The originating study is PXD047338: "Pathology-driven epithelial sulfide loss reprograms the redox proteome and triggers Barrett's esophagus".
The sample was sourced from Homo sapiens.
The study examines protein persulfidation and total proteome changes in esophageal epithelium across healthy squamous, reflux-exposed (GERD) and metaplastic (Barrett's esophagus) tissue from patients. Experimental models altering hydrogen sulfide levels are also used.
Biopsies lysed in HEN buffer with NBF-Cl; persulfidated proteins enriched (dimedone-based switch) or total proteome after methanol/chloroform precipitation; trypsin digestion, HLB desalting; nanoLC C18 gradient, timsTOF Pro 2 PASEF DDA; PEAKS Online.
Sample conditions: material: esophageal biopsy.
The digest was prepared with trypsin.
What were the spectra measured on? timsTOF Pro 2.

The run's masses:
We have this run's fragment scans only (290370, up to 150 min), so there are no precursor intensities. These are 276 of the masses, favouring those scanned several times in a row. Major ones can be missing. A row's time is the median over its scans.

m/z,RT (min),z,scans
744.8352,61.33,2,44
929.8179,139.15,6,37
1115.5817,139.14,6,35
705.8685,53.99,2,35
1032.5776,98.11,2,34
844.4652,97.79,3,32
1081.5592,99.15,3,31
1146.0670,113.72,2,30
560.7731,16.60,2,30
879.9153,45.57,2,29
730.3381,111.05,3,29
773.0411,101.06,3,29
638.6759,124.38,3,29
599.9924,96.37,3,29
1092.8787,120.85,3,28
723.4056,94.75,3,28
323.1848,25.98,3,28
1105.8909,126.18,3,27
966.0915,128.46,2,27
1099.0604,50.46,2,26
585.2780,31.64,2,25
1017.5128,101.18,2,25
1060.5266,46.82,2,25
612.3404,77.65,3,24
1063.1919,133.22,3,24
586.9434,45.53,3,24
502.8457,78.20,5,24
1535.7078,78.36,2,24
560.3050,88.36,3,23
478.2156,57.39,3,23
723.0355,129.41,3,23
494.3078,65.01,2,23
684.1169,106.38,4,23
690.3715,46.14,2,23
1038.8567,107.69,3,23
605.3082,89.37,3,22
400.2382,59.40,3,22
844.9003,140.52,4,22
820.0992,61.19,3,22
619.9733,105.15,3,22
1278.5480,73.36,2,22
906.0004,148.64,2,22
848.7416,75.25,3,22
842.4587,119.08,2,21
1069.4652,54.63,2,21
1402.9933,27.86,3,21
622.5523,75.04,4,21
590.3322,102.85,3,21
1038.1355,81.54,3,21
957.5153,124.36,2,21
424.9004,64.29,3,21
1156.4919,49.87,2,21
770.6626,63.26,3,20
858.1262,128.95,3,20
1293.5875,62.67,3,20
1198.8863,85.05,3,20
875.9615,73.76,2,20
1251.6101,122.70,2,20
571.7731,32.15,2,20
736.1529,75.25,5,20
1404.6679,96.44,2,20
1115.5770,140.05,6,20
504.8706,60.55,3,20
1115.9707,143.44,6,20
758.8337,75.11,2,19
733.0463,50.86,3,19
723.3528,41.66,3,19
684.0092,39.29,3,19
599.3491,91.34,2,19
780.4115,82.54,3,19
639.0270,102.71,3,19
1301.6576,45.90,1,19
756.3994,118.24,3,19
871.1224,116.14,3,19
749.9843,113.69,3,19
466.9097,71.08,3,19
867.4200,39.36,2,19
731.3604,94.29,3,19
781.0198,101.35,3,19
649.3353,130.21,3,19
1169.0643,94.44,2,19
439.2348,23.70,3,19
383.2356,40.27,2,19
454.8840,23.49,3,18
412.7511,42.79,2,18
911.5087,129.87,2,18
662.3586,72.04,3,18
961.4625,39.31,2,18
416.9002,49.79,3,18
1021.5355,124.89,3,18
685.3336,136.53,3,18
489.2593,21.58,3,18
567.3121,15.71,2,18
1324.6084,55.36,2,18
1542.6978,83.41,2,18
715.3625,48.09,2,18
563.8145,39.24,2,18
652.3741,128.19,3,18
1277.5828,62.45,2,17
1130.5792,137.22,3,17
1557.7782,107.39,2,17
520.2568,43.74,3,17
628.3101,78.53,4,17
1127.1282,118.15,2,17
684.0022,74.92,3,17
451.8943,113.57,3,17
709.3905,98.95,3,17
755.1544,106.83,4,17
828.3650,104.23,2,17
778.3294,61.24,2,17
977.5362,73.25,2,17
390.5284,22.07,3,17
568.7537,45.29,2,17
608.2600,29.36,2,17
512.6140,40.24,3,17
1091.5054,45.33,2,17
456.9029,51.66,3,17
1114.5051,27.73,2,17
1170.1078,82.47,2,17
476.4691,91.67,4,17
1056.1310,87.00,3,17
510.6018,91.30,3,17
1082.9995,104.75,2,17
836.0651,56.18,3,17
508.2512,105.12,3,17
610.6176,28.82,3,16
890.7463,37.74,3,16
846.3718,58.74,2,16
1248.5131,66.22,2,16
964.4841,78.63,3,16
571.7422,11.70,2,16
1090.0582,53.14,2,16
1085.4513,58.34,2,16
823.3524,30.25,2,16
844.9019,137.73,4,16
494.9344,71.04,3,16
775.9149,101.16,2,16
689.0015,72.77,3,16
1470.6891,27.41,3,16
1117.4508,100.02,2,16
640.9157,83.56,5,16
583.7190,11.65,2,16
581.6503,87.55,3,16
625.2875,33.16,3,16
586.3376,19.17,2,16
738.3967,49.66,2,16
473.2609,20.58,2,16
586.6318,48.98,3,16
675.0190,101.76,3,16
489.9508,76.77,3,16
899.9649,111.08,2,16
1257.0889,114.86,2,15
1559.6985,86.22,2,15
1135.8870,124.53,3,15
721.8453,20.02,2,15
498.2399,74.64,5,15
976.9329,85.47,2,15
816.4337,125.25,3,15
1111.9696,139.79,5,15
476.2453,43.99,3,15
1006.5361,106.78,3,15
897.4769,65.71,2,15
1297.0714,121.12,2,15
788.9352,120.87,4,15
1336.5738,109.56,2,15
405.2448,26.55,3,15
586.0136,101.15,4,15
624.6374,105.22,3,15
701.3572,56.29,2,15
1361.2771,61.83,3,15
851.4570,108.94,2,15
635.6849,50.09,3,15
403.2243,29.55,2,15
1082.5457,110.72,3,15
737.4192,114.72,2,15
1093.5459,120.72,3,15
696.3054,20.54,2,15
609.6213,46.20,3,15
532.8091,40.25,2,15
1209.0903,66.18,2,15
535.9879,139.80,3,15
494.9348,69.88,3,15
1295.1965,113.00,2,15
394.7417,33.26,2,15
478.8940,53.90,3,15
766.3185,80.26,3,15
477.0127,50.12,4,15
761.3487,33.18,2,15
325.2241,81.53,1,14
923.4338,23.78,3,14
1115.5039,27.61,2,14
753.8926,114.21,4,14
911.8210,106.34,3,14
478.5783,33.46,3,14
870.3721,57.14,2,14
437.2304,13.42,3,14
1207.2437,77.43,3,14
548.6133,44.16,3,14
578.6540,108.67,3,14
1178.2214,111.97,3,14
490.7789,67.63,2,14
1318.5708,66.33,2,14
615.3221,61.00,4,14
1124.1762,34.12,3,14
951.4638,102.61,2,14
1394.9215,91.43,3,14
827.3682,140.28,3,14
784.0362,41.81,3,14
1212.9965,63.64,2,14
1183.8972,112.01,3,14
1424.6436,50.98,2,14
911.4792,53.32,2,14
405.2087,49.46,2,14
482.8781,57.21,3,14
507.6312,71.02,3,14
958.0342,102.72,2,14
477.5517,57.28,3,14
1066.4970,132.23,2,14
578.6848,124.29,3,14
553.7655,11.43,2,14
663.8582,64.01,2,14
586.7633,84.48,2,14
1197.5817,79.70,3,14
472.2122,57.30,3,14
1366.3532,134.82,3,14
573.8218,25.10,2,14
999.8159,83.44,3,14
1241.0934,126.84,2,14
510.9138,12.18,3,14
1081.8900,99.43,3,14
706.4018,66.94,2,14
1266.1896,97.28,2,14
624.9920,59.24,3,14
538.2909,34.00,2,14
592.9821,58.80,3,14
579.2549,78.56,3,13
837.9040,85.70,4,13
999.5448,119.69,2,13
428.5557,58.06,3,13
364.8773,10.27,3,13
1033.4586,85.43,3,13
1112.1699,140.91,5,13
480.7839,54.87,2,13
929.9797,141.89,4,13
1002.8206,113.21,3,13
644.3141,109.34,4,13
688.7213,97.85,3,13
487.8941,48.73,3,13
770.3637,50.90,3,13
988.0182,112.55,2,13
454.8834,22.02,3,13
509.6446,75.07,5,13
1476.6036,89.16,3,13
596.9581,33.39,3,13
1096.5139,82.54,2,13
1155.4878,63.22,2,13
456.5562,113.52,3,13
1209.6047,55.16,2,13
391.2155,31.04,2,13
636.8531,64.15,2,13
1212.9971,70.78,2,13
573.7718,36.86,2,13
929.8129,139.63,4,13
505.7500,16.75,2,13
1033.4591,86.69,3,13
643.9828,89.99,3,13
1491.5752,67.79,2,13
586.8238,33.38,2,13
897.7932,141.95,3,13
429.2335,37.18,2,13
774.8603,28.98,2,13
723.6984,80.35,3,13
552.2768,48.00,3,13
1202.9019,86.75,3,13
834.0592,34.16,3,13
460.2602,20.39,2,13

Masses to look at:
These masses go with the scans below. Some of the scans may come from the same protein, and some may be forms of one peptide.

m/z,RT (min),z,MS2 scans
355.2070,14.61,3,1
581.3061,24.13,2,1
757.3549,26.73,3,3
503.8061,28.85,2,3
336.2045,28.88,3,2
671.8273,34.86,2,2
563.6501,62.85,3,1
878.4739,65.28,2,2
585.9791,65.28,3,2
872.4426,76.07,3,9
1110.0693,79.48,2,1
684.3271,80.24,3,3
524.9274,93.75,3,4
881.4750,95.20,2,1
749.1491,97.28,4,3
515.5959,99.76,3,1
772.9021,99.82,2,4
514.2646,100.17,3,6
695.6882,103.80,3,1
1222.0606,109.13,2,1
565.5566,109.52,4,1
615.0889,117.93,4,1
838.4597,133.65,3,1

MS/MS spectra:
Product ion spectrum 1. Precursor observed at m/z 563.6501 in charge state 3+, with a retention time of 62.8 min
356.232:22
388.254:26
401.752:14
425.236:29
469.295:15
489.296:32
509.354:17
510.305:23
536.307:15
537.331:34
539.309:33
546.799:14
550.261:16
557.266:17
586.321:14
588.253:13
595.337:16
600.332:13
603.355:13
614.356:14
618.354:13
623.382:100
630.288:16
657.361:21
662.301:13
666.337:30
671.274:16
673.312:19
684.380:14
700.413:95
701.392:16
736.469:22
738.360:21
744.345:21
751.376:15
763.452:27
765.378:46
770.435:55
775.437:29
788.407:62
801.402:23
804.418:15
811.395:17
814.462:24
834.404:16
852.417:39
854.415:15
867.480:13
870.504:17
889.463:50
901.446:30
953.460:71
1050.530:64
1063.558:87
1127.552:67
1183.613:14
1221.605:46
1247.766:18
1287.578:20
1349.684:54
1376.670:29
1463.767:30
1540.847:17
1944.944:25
Best match: NKLPGLITSM[+15.9949]ETIGAK, 99%
Source protein: Exocyst complex component 7 (EXOC7, Q9UPT5)
Labelled peaks: y4 = 388.254 | y5 = 489.296 | y6 = 618.354 | y7 = 765.378 | y8 = 852.417 | y9 = 953.460 | b3 = 356.232 | b5 = 510.305 | b6 = 623.382 | b7 = 736.469 | b10(2+) = 536.307 | y6-H2O = 600.332 | y8-H2O = 834.404 | y9-CH4SO = 889.463 | b11-NH3 = 1183.613

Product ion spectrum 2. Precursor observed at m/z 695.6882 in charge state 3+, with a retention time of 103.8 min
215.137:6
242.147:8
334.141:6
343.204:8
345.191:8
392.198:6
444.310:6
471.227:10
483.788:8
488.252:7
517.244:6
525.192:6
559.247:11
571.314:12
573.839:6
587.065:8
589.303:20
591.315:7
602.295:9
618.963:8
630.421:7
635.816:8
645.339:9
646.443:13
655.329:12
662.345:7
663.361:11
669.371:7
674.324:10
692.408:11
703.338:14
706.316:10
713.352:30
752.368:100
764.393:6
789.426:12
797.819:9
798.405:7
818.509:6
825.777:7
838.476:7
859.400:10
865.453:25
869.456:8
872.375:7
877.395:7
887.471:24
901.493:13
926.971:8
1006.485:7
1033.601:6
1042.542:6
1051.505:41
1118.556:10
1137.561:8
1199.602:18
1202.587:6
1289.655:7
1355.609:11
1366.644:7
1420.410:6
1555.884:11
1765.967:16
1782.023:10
Best match: TLQATFPGAFGELYTQNAR, 99%
Source protein: Glypican-1 (GPC1, P35052)
Labelled peaks: y4 = 488.252 | y5 = 589.303 | y6 = 752.368 | y7 = 865.453 | y9 = 1051.505 | b2 = 215.137 | b3 = 343.204 | b6 = 662.345 | b9 = 887.471 | y4-NH3 = 471.227 | y13-H2O(2+) = 703.338 | y17-H2O(2+) = 926.971 | b8-H2O = 798.405 | b9-H2O = 869.456 | b12-H2O = 1202.587 | internal FGE = 334.141 | internal PGAFGE = 559.247

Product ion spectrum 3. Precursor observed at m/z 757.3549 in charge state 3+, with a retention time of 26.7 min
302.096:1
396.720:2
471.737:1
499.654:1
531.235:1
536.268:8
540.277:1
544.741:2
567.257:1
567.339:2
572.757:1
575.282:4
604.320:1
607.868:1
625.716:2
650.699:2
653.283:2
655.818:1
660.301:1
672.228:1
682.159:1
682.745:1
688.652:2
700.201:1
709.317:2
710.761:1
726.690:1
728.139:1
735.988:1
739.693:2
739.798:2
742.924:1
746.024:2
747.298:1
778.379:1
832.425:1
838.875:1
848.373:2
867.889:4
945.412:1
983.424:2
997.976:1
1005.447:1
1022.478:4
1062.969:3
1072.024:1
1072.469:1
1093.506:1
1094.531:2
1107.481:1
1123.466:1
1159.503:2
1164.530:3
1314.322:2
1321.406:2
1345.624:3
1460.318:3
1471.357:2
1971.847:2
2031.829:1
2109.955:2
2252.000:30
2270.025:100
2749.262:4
Best match: KLGEM[+15.9949]W[+15.9949]NNTAADDKQPYEK, 35%; else anything else, 65%
Source protein: High mobility group protein B1 (HMGB1, P09429), if the peptide is right
Labelled peaks: y4 = 536.268 | y6(2+) = 396.720 | y8 = 1022.478 | y9 = 1093.506 | y10 = 1164.530 | y14(2+) = 848.373 | y16 = 1971.847 | b5 = 575.282 | b8 = 1005.447 | b15(2+) = 867.889 | y18-NH3(2+) = 1062.969 | b9-H2O(2+) = 544.741 | b10-H2O = 1159.503 | precursor = 2270.025

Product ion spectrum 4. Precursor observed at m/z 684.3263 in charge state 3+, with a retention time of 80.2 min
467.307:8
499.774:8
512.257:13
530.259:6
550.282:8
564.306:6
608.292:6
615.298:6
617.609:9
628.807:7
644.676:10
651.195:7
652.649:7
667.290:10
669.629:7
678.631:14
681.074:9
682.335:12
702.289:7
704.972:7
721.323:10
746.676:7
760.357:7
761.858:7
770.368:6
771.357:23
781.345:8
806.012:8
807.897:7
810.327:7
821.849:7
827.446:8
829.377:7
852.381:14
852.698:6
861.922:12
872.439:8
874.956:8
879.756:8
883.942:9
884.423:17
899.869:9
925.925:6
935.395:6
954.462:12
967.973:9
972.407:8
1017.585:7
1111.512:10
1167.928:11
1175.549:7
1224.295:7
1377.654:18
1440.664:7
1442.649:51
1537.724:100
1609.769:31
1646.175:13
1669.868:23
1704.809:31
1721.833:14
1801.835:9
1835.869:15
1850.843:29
Best match: SIFYVPDMKPSM[+31.9898]FDVSR, 15%; else SIFYVPDM[+31.9898]KPSMFDVSR, 10%; else anything else, 75%
Source protein: Heat shock protein 75 kDa, mitochondrial (TRAP1, Q12931), if the peptide is right
Labelled peaks (best match): y10(2+) = 615.298 | y12(2+) = 721.323 | y14(2+) = 852.381 | y15 = 1850.843 | y15(2+) = 925.925 | y13-H2O(2+) = 761.858

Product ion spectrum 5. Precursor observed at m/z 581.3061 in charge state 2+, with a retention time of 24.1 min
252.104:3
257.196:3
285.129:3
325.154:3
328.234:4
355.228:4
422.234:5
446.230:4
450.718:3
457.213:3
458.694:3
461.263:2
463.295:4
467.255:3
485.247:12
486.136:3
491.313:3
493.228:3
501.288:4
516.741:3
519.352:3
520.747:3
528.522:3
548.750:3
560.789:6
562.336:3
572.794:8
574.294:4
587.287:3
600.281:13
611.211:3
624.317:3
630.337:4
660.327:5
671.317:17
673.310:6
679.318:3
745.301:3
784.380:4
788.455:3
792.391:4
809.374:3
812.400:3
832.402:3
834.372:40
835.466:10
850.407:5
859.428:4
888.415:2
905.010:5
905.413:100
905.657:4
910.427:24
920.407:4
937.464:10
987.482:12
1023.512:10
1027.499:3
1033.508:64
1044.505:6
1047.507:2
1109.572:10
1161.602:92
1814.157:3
Best match: KKAYADFYR, 99%
Source protein: Cytochrome c oxidase subunit 6C (COX6C, P09669)
Labelled peaks: y3 = 485.247 | y4 = 600.281 | y5 = 671.317 | y6 = 834.372 | y7 = 905.413 | y8 = 1033.508 | b2 = 257.196 | b3 = 328.234 | b5 = 562.336 | b8 = 987.482 | b6-NH3 = 660.327 | precursor-NH3(2+) = 572.794 | precursor = 1161.602

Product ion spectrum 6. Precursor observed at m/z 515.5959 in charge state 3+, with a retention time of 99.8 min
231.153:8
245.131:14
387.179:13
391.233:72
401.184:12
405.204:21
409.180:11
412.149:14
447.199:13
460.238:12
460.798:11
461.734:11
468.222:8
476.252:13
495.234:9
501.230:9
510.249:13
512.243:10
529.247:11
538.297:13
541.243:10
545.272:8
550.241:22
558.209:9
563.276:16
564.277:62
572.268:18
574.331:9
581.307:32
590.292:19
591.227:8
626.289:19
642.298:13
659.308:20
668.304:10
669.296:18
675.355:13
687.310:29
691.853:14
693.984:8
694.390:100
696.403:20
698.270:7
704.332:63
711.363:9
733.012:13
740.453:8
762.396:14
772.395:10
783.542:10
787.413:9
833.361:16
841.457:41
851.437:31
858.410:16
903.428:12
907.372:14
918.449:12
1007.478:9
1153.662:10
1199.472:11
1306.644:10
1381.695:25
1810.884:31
Best match: FKEANNFLW[+3.9949]PFK, 90%
Source protein: Large ribosomal subunit protein uL30 (RPL7, P18124)
Labelled peaks: y3 = 391.233 | y4 = 581.307 | y5 = 694.390 | y6 = 841.457 | b4 = 476.252 | b5 = 590.292 | b6 = 704.332 | y4-NH3 = 564.277 | b6-NH3 = 687.310 | internal ANNF = 447.199

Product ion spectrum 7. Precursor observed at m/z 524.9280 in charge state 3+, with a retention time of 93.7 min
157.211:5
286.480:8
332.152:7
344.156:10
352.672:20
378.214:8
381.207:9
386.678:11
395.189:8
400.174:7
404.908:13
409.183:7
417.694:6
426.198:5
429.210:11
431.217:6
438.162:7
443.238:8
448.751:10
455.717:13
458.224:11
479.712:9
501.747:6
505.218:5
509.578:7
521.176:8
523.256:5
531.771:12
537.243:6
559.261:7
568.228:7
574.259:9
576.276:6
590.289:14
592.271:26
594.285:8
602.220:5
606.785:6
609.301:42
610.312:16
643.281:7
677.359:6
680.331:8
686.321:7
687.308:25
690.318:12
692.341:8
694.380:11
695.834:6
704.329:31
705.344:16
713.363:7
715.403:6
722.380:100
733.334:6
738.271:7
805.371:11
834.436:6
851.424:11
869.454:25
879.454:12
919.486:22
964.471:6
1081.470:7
Best match: FKEANNFLW[+31.9898]PFK, 40%; else anything else, 60%
Source protein: Large ribosomal subunit protein uL30 (RPL7, P18124), if the peptide is right
Labelled peaks: y4 = 609.301 | y5 = 722.380 | y6 = 869.454 | y11(2+) = 713.363 | b5 = 590.289 | b6 = 704.329 | b6(2+) = 352.672 | b7(2+) = 426.198 | b8 = 964.471 | y4-NH3 = 592.271 | y5-NH3 = 705.344 | y9-NH3(2+) = 576.276 | b6-H2O = 686.321 | b6-NH3 = 687.308 | b6-NH3(2+) = 344.156 | b7-NH3(2+) = 417.694 | internal LW[+31.9898]P = 429.210

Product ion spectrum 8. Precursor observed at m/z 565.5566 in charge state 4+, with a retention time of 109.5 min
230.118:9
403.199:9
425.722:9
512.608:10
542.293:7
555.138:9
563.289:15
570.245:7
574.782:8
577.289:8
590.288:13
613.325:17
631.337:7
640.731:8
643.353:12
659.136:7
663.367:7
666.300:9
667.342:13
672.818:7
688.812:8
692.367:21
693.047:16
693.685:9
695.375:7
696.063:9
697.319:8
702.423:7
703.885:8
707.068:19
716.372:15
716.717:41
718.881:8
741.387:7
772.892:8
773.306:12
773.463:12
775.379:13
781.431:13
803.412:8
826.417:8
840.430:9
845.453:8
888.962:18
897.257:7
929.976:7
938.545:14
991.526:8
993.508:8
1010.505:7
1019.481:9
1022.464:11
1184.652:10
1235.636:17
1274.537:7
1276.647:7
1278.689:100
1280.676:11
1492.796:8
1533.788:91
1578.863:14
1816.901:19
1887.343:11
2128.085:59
Best match: IAGQLKDPGTPDQFLRDFLK, 90%
Source protein: Sulfotransferase 2B1 (SULT2B1, O00204)
Labelled peaks: y7 = 938.545 | y10 = 1278.689 | y12(2+) = 718.881 | y13 = 1533.788 | y15(2+) = 888.962 | y18(3+) = 692.367 | b18(3+) = 667.342 | y6-H2O = 773.463 | y10-NH3(2+) = 631.337 | y19-H2O = 2128.085 | b18-H2O(2+) = 991.526

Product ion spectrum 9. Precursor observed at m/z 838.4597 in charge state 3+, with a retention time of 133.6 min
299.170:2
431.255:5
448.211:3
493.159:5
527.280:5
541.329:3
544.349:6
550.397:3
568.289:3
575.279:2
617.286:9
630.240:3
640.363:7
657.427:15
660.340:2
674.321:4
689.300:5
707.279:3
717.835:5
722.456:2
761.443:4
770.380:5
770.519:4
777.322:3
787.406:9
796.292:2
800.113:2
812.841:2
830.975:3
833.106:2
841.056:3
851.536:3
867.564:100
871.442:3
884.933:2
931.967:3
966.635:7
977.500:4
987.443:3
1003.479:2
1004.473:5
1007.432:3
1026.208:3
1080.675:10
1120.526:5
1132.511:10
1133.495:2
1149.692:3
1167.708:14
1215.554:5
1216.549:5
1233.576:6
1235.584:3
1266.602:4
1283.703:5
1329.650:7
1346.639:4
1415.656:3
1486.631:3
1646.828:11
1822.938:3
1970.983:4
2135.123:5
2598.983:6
Best match: VELNALM[+15.9949]TDETISNVPILILGNK, 99%
Source protein: Small COPII coat GTPase SAR1A (SAR1A, Q9NR31)
Labelled peaks: y4 = 431.255 | y5 = 544.349 | y6 = 657.427 | y7 = 770.519 | y8 = 867.564 | y9 = 966.635 | y10 = 1080.675 | y11 = 1167.708 | b5 = 527.280 | b6 = 640.363 | b7 = 787.406 | b9 = 1003.479 | b10 = 1132.511 | b11 = 1233.576 | b12 = 1346.639 | y11-H2O = 1149.692 | b7-NH3 = 770.380 | b11-H2O = 1215.554 | b11-NH3 = 1216.549 | b12-NH3 = 1329.650 | b13-H2O = 1415.656 | internal LNA = 299.170 | internal M[+15.9949]TDE = 493.159 | internal PILIL = 550.397

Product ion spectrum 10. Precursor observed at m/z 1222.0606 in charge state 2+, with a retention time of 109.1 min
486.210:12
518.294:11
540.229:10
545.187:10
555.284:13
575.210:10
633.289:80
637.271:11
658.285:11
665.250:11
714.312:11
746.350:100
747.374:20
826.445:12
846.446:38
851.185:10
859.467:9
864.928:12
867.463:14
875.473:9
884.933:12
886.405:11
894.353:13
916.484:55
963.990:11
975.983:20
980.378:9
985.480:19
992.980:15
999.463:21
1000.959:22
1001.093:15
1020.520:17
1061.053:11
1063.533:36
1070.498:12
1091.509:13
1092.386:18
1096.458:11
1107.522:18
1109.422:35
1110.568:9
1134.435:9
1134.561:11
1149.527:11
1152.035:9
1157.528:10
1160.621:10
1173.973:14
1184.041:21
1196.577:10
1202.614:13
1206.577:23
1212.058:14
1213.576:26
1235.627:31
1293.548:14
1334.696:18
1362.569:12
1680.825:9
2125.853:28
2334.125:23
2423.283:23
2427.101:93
Best match: DDTIM[+15.9949]ATESEVTAFAVLDQDQK, 90%
Source protein: Adenosine kinase (ADK, P55263)
Labelled peaks: y5 = 633.289 | y8 = 916.484 | y9 = 1063.533 | y10 = 1134.561 | y11 = 1235.627 | y12 = 1334.696 | b9 = 980.378 | b10 = 1109.422 | b13-H2O = 1362.569

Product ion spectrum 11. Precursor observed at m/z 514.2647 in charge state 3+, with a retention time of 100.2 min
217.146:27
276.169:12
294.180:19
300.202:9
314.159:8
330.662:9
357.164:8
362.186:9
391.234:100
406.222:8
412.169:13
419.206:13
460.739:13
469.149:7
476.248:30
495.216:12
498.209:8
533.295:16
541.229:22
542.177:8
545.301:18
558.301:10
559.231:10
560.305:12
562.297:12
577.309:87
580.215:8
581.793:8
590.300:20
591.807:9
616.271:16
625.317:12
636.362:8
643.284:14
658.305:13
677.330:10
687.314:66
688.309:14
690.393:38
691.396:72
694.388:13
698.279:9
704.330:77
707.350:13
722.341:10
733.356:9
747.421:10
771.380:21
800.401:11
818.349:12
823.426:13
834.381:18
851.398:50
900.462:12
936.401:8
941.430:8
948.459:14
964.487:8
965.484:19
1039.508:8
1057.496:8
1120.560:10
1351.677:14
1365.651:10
Relative to scan 6, the neutral mass is about 3.99 Da lighter. The peaks in common include that scan's b4, b6 and y3. Shifted by that mass: that scan's y4 to 577.309, y5 to 690.393.
Best match: FKEANNFLWPFK, 99%
Source protein: Large ribosomal subunit protein uL30 (RPL7, P18124)
Labelled peaks: y2 = 294.180 | y3 = 391.234 | y4 = 577.309 | y5 = 690.393 | b2 = 276.169 | b4 = 476.248 | b6 = 704.330 | b7 = 851.398 | b8 = 964.487 | b6-NH3 = 687.314 | b7-NH3 = 834.381

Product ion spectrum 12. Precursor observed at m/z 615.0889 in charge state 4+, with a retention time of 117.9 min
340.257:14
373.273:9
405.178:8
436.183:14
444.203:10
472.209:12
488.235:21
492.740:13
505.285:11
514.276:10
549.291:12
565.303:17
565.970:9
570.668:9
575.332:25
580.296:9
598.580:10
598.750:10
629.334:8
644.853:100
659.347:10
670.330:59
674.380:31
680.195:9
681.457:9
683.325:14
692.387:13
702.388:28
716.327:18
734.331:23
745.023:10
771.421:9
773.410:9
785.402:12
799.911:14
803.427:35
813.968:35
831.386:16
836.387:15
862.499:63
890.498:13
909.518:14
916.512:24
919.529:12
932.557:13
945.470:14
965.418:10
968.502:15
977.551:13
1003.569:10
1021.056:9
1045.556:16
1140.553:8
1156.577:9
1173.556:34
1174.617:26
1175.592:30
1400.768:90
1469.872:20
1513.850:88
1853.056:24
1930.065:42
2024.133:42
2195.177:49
Best match: VYGPSTEPLLLLEEIEKENKR, 99%
Source protein: NEDD4-binding protein 1 (N4BP1, O75113)
Labelled peaks: y5 = 674.380 | y6 = 803.427 | y7 = 916.512 | y8 = 1045.556 | y9 = 1174.617 | y11 = 1400.768 | y12 = 1513.850 | y12(3+) = 505.285 | y13(2+) = 813.968 | y14(2+) = 862.499 | y14(3+) = 575.332 | y15 = 1853.056 | y16(2+) = 977.551 | y17(2+) = 1021.056 | y19 = 2195.177 | b7 = 734.331 | b8 = 831.386 | y8-H2O(2+) = 514.276 | y9-H2O = 1156.577 | y11-NH3(2+) = 692.387 | b7-H2O = 716.327 | internal LLL = 340.257

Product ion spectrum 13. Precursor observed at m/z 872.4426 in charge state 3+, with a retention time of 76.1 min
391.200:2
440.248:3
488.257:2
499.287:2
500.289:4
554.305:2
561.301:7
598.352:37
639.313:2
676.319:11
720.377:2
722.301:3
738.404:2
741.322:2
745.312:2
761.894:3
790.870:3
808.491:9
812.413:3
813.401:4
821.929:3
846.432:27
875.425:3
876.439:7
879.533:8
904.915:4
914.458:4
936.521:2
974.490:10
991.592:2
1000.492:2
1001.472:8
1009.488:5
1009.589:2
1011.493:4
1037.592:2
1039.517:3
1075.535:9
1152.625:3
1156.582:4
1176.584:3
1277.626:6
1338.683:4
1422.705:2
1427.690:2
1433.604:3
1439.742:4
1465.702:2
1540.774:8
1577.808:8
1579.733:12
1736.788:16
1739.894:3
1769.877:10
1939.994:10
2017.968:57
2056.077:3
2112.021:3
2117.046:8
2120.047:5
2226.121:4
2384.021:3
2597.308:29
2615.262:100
Best match: VDKGVVPLAGTDGETTTQGLDGLSER, 99%
Source protein: Fructose-bisphosphate aldolase C (ALDOC, P09972)
Labelled peaks: y3 = 391.200 | y5 = 561.301 | y6 = 676.319 | y8 = 846.432 | y9 = 974.490 | y10 = 1075.535 | y11 = 1176.584 | y12 = 1277.626 | y12(2+) = 639.313 | y17 = 1736.788 | y20 = 2017.968 | y20(2+) = 1009.488 | y21 = 2117.046 | b5 = 499.287 | b6 = 598.352 | b8 = 808.491 | b9 = 879.533 | b11 = 1037.592 | b12 = 1152.625 | b14 = 1338.683 | b15 = 1439.742 | b15(2+) = 720.377 | b16 = 1540.774 | b18 = 1769.877 | b20 = 1939.994 | b22 = 2112.021 | b24(2+) = 1156.582 | y20-H2O(2+) = 1000.492 | b15-NH3 = 1422.705 | b16-H2O(2+) = 761.894 | b17-H2O(2+) = 812.413 | b18-H2O(2+) = 876.439 | internal PLAGT = 440.248

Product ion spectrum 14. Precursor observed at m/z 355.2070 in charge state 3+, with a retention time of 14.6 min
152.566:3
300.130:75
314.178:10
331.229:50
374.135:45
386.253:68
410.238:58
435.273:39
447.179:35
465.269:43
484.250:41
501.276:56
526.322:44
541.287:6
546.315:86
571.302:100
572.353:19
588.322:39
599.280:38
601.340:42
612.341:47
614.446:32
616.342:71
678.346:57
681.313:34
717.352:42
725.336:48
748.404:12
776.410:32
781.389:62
Best match: RKTDQFLR, 95%
Source protein: Ubiquinone biosynthesis protein COQ9, mitochondrial (COQ9, O75208)
Labelled peaks: y3 = 435.273 | b3 = 386.253 | b4 = 501.276 | b6 = 776.410 | b4-NH3 = 484.250

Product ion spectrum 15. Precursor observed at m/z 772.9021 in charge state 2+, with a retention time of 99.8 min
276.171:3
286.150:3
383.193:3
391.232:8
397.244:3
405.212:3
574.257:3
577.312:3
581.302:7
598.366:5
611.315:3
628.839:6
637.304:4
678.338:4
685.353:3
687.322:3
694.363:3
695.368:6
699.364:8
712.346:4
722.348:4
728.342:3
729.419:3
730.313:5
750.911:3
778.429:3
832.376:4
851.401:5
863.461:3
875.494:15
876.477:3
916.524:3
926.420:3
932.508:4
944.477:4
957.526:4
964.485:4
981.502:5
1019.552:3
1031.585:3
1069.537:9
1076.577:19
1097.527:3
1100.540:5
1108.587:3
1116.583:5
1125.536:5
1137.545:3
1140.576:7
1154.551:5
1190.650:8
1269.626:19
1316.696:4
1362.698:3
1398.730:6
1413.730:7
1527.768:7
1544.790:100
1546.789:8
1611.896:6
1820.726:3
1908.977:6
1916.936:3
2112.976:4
Compared with scan 11, this peptide measures about 4.02 Da heavier. The peaks in common include that scan's b2, b7, b8 and y3.
Best match: FKEANNFLW[+3.9949]PFK, 90%
Source protein: Large ribosomal subunit protein uL30 (RPL7, P18124)
Labelled peaks: y3 = 391.232 | y4 = 581.302 | y8 = 1069.537 | y9 = 1140.576 | y10 = 1269.626 | y11(2+) = 699.364 | b2 = 276.171 | b3 = 405.212 | b7 = 851.401 | b8 = 964.485 | b9 = 1154.551 | b6-NH3 = 687.322 | b9-NH3 = 1137.545 | precursor = 1544.790

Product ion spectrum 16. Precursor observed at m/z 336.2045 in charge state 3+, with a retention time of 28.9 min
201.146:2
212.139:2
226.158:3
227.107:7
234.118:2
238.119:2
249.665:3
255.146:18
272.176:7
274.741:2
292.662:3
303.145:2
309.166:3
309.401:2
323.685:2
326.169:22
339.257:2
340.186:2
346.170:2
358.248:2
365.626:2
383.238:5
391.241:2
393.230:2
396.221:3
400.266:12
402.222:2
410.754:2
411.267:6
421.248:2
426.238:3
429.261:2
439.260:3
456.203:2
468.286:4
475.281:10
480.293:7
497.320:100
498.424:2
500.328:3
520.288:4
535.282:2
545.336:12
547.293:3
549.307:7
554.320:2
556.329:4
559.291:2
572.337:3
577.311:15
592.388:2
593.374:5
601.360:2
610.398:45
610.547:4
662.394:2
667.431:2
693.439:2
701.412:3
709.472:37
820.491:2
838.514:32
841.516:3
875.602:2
Best match: APEVLPKPR, 99%
Source protein: Cytochrome c oxidase subunit 6C (COX6C, P09669)
Labelled peaks: y3 = 400.266 | y4 = 497.320 | y5 = 610.398 | y6 = 709.472 | y7 = 838.514 | y8(2+) = 468.286 | y2-NH3 = 255.146 | y3-NH3 = 383.238 | y4-NH3 = 480.293 | y5-NH3 = 593.374 | y7-H2O(2+) = 410.754 | internal PEV = 326.169

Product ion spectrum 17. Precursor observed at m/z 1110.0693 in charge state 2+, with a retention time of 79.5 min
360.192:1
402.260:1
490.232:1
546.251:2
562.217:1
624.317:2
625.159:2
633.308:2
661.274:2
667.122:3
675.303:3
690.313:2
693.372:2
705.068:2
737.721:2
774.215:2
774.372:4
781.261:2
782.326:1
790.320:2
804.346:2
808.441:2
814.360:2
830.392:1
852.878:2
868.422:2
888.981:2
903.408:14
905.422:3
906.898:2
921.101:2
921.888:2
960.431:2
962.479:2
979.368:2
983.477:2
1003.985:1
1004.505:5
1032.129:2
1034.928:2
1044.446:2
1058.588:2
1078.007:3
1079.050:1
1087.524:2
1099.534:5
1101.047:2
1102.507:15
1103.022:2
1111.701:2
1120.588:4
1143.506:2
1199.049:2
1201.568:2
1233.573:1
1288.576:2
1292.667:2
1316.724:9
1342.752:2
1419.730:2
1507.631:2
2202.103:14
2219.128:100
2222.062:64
Best match: VIM[+15.9949]GEEVEPVGLM[+15.9949]TGSGVVGVK, 90%
Source protein: Multifunctional protein CAD (CAD, P27708)
Labelled peaks: y12 = 1120.588 | y14 = 1316.724 | y20(2+) = 1003.985 | b3 = 360.192 | b5 = 546.251 | b6 = 675.303 | b7 = 774.372 | b8 = 903.408 | b10 = 1099.534 | precursor-H2O(2+) = 1101.047 | precursor = 2219.128

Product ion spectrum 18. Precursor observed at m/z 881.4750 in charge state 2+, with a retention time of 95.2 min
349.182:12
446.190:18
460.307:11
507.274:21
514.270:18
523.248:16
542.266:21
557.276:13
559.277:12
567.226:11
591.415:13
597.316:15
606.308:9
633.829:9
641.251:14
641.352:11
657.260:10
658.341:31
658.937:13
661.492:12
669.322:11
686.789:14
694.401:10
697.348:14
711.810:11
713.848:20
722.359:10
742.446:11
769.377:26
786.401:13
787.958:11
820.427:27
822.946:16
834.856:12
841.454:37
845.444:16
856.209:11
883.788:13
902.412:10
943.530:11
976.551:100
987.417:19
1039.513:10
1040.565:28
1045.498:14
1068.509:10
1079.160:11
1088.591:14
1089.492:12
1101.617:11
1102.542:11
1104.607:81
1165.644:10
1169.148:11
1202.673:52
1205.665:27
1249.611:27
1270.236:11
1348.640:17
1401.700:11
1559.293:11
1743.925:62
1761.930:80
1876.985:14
Best match: STGEALVQGLM[+15.9949]GAAVTLK, 90%
Source protein: Ubiquinone biosynthesis protein COQ9, mitochondrial (COQ9, O75208)
Labelled peaks: y4 = 460.307 | y10 = 976.551 | y11 = 1104.607 | y14(2+) = 694.401 | b5 = 446.190 | b6 = 559.277 | b7 = 658.341 | b8 = 786.401 | b15 = 1401.700 | y8-CH4SO = 742.446 | b8-NH3 = 769.377

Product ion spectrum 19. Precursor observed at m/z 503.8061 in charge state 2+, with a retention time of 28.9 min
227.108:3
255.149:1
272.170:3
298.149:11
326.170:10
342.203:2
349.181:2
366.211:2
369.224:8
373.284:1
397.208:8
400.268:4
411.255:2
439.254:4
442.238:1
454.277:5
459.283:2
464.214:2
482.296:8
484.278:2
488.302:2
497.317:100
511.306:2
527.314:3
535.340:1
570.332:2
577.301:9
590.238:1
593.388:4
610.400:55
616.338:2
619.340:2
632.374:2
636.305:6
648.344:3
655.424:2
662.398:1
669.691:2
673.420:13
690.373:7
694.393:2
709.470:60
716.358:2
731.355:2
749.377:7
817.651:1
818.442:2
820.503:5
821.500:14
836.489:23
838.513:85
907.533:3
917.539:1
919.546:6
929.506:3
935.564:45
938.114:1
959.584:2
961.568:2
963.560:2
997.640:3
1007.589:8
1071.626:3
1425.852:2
Same neutral mass as scan 16, in a different charge state and at about the same time. Shared peaks include scan 16's y3, y4, y5, y6 and y7.
Best match: APEVLPKPR, 99%
Source protein: Cytochrome c oxidase subunit 6C (COX6C, P09669)
Labelled peaks: y2 = 272.170 | y3 = 400.268 | y4 = 497.317 | y5 = 610.400 | y6 = 709.470 | y7 = 838.513 | y8 = 935.564 | b4 = 397.208 | y2-NH3 = 255.149 | y7-H2O = 820.503 | y8-H2O(2+) = 459.283 | internal PEV = 326.170 | internal EVL = 342.203 | internal PEVL = 439.254

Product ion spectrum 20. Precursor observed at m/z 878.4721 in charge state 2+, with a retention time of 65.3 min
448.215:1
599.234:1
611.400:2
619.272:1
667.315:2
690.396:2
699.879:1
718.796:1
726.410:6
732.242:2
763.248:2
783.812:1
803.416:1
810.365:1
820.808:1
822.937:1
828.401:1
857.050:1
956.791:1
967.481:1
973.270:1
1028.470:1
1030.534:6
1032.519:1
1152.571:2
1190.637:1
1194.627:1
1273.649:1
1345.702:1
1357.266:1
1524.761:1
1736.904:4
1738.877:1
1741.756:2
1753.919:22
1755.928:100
Best match: IAGQLKDPGTPDQFLR, 60%; else anything else, 40%
Source protein: Sulfotransferase 2B1 (SULT2B1, O00204), if the peptide is right
Labelled peaks: y9 = 1030.534 | y11 = 1273.649 | b7 = 726.410 | precursor = 1755.928

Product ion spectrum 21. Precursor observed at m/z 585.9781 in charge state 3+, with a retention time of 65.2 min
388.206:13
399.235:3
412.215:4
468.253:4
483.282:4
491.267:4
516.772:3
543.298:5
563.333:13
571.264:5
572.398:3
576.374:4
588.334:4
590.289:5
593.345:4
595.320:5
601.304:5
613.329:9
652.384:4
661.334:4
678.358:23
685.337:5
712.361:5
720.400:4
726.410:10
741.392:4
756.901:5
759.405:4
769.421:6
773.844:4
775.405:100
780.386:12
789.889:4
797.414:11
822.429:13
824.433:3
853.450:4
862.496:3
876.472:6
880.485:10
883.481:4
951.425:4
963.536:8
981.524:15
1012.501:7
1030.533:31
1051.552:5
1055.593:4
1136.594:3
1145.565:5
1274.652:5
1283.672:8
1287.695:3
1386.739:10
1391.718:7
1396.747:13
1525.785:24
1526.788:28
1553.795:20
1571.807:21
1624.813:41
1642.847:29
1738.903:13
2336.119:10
Best match: IAGQLKDPGTPDQFLR, 99%
Source protein: Sulfotransferase 2B1 (SULT2B1, O00204)
Labelled peaks: y4 = 563.333 | y5 = 678.358 | y6 = 775.405 | y6(2+) = 388.206 | y7 = 876.472 | y9 = 1030.533 | y10 = 1145.565 | y12 = 1386.739 | y14 = 1571.807 | y15 = 1642.847 | b7 = 726.410 | b9 = 880.485 | b10 = 981.524 | b10(2+) = 491.267 | b13(2+) = 661.334 | y9-H2O = 1012.501 | y14-H2O = 1553.795 | y15-H2O = 1624.813 | b10-H2O = 963.536

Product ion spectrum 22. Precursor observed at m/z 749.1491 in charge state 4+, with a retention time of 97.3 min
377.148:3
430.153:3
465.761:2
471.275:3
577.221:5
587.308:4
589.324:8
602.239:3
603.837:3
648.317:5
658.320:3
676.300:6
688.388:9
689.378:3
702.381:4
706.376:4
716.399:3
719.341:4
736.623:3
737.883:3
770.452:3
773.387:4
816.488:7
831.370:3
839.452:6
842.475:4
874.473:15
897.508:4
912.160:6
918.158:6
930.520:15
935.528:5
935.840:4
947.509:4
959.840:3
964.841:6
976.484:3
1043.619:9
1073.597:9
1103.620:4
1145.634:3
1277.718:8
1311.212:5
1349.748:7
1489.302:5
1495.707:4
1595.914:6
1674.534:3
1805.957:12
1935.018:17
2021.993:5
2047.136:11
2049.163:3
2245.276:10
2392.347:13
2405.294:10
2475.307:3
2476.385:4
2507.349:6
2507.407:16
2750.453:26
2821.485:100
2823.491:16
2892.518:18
Best match: unassigned

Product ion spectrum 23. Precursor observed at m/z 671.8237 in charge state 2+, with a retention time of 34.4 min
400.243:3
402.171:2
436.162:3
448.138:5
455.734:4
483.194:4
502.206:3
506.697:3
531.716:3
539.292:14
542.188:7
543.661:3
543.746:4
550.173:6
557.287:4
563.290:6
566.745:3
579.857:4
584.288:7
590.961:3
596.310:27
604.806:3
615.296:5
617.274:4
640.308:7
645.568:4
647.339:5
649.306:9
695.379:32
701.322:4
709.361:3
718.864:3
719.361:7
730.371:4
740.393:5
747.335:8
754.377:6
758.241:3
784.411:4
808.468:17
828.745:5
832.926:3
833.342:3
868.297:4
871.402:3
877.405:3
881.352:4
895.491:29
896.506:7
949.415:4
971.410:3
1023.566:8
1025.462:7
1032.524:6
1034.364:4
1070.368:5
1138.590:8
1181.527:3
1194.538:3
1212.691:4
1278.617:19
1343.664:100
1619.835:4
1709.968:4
Best match: GM[+15.9949]DGASIVGPP[+15.9949]GPR, 65%; else anything else, 35%
Source protein: Collagen alpha-1(XV) chain (COL15A1, P39059), if the peptide is right
Labelled peaks: y5 = 539.292 | y6 = 596.310 | y7 = 695.379 | y8 = 808.468 | y9 = 895.491 | y11 = 1023.566 | y12 = 1138.590 | b8 = 747.335

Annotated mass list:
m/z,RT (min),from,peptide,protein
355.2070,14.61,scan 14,RKTDQFLR,COQ9
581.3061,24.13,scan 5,KKAYADFYR,COX6C
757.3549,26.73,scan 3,KLGEM[+15.9949]W[+15.9949]NNTAADDKQPYEK (only a guess),"HMGB1, if the peptide is right"
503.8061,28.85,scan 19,APEVLPKPR,COX6C
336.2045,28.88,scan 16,APEVLPKPR,COX6C
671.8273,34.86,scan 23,GM[+15.9949]DGASIVGPP[+15.9949]GPR (uncertain),"COL15A1, if the peptide is right"
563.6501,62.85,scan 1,NKLPGLITSM[+15.9949]ETIGAK,EXOC7
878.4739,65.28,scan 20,IAGQLKDPGTPDQFLR (uncertain),"SULT2B1, if the peptide is right"
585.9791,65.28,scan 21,IAGQLKDPGTPDQFLR,SULT2B1
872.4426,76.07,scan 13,VDKGVVPLAGTDGETTTQGLDGLSER,ALDOC
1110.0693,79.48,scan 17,VIM[+15.9949]GEEVEPVGLM[+15.9949]TGSGVVGVK,CAD
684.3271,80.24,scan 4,SIFYVPDMKPSM[+31.9898]FDVSR (only a guess),"TRAP1, if the peptide is right"
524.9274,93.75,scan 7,FKEANNFLW[+31.9898]PFK (only a guess),"RPL7, if the peptide is right"
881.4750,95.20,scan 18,STGEALVQGLM[+15.9949]GAAVTLK,COQ9
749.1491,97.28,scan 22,unknown,-
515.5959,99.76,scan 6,FKEANNFLW[+3.9949]PFK,RPL7
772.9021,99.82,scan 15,FKEANNFLW[+3.9949]PFK,RPL7
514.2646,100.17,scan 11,FKEANNFLWPFK,RPL7
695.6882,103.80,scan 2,TLQATFPGAFGELYTQNAR,GPC1
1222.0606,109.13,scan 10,DDTIM[+15.9949]ATESEVTAFAVLDQDQK,ADK
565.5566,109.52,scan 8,IAGQLKDPGTPDQFLRDFLK,SULT2B1
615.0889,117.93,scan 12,VYGPSTEPLLLLEEIEKENKR,N4BP1
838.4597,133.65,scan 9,VELNALM[+15.9949]TDETISNVPILILGNK,SAR1A

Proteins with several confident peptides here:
- Scans 5, 16 and 19: 2 peptides of Cytochrome c oxidase subunit 6C (COX6C, P09669). These scans cover residues 2-10 and 46-54 of its 75 residues.
- Scans 8 and 21: 2 peptides of Sulfotransferase 2B1 (SULT2B1, O00204). These scans cover residues 162-181 of its 365 residues. Scan 20 may belong here too.
- Scans 14 and 18: 2 peptides of Ubiquinone biosynthesis protein COQ9, mitochondrial (COQ9, O75208). These scans cover residues 176-183 and 292-309 of its 318 residues.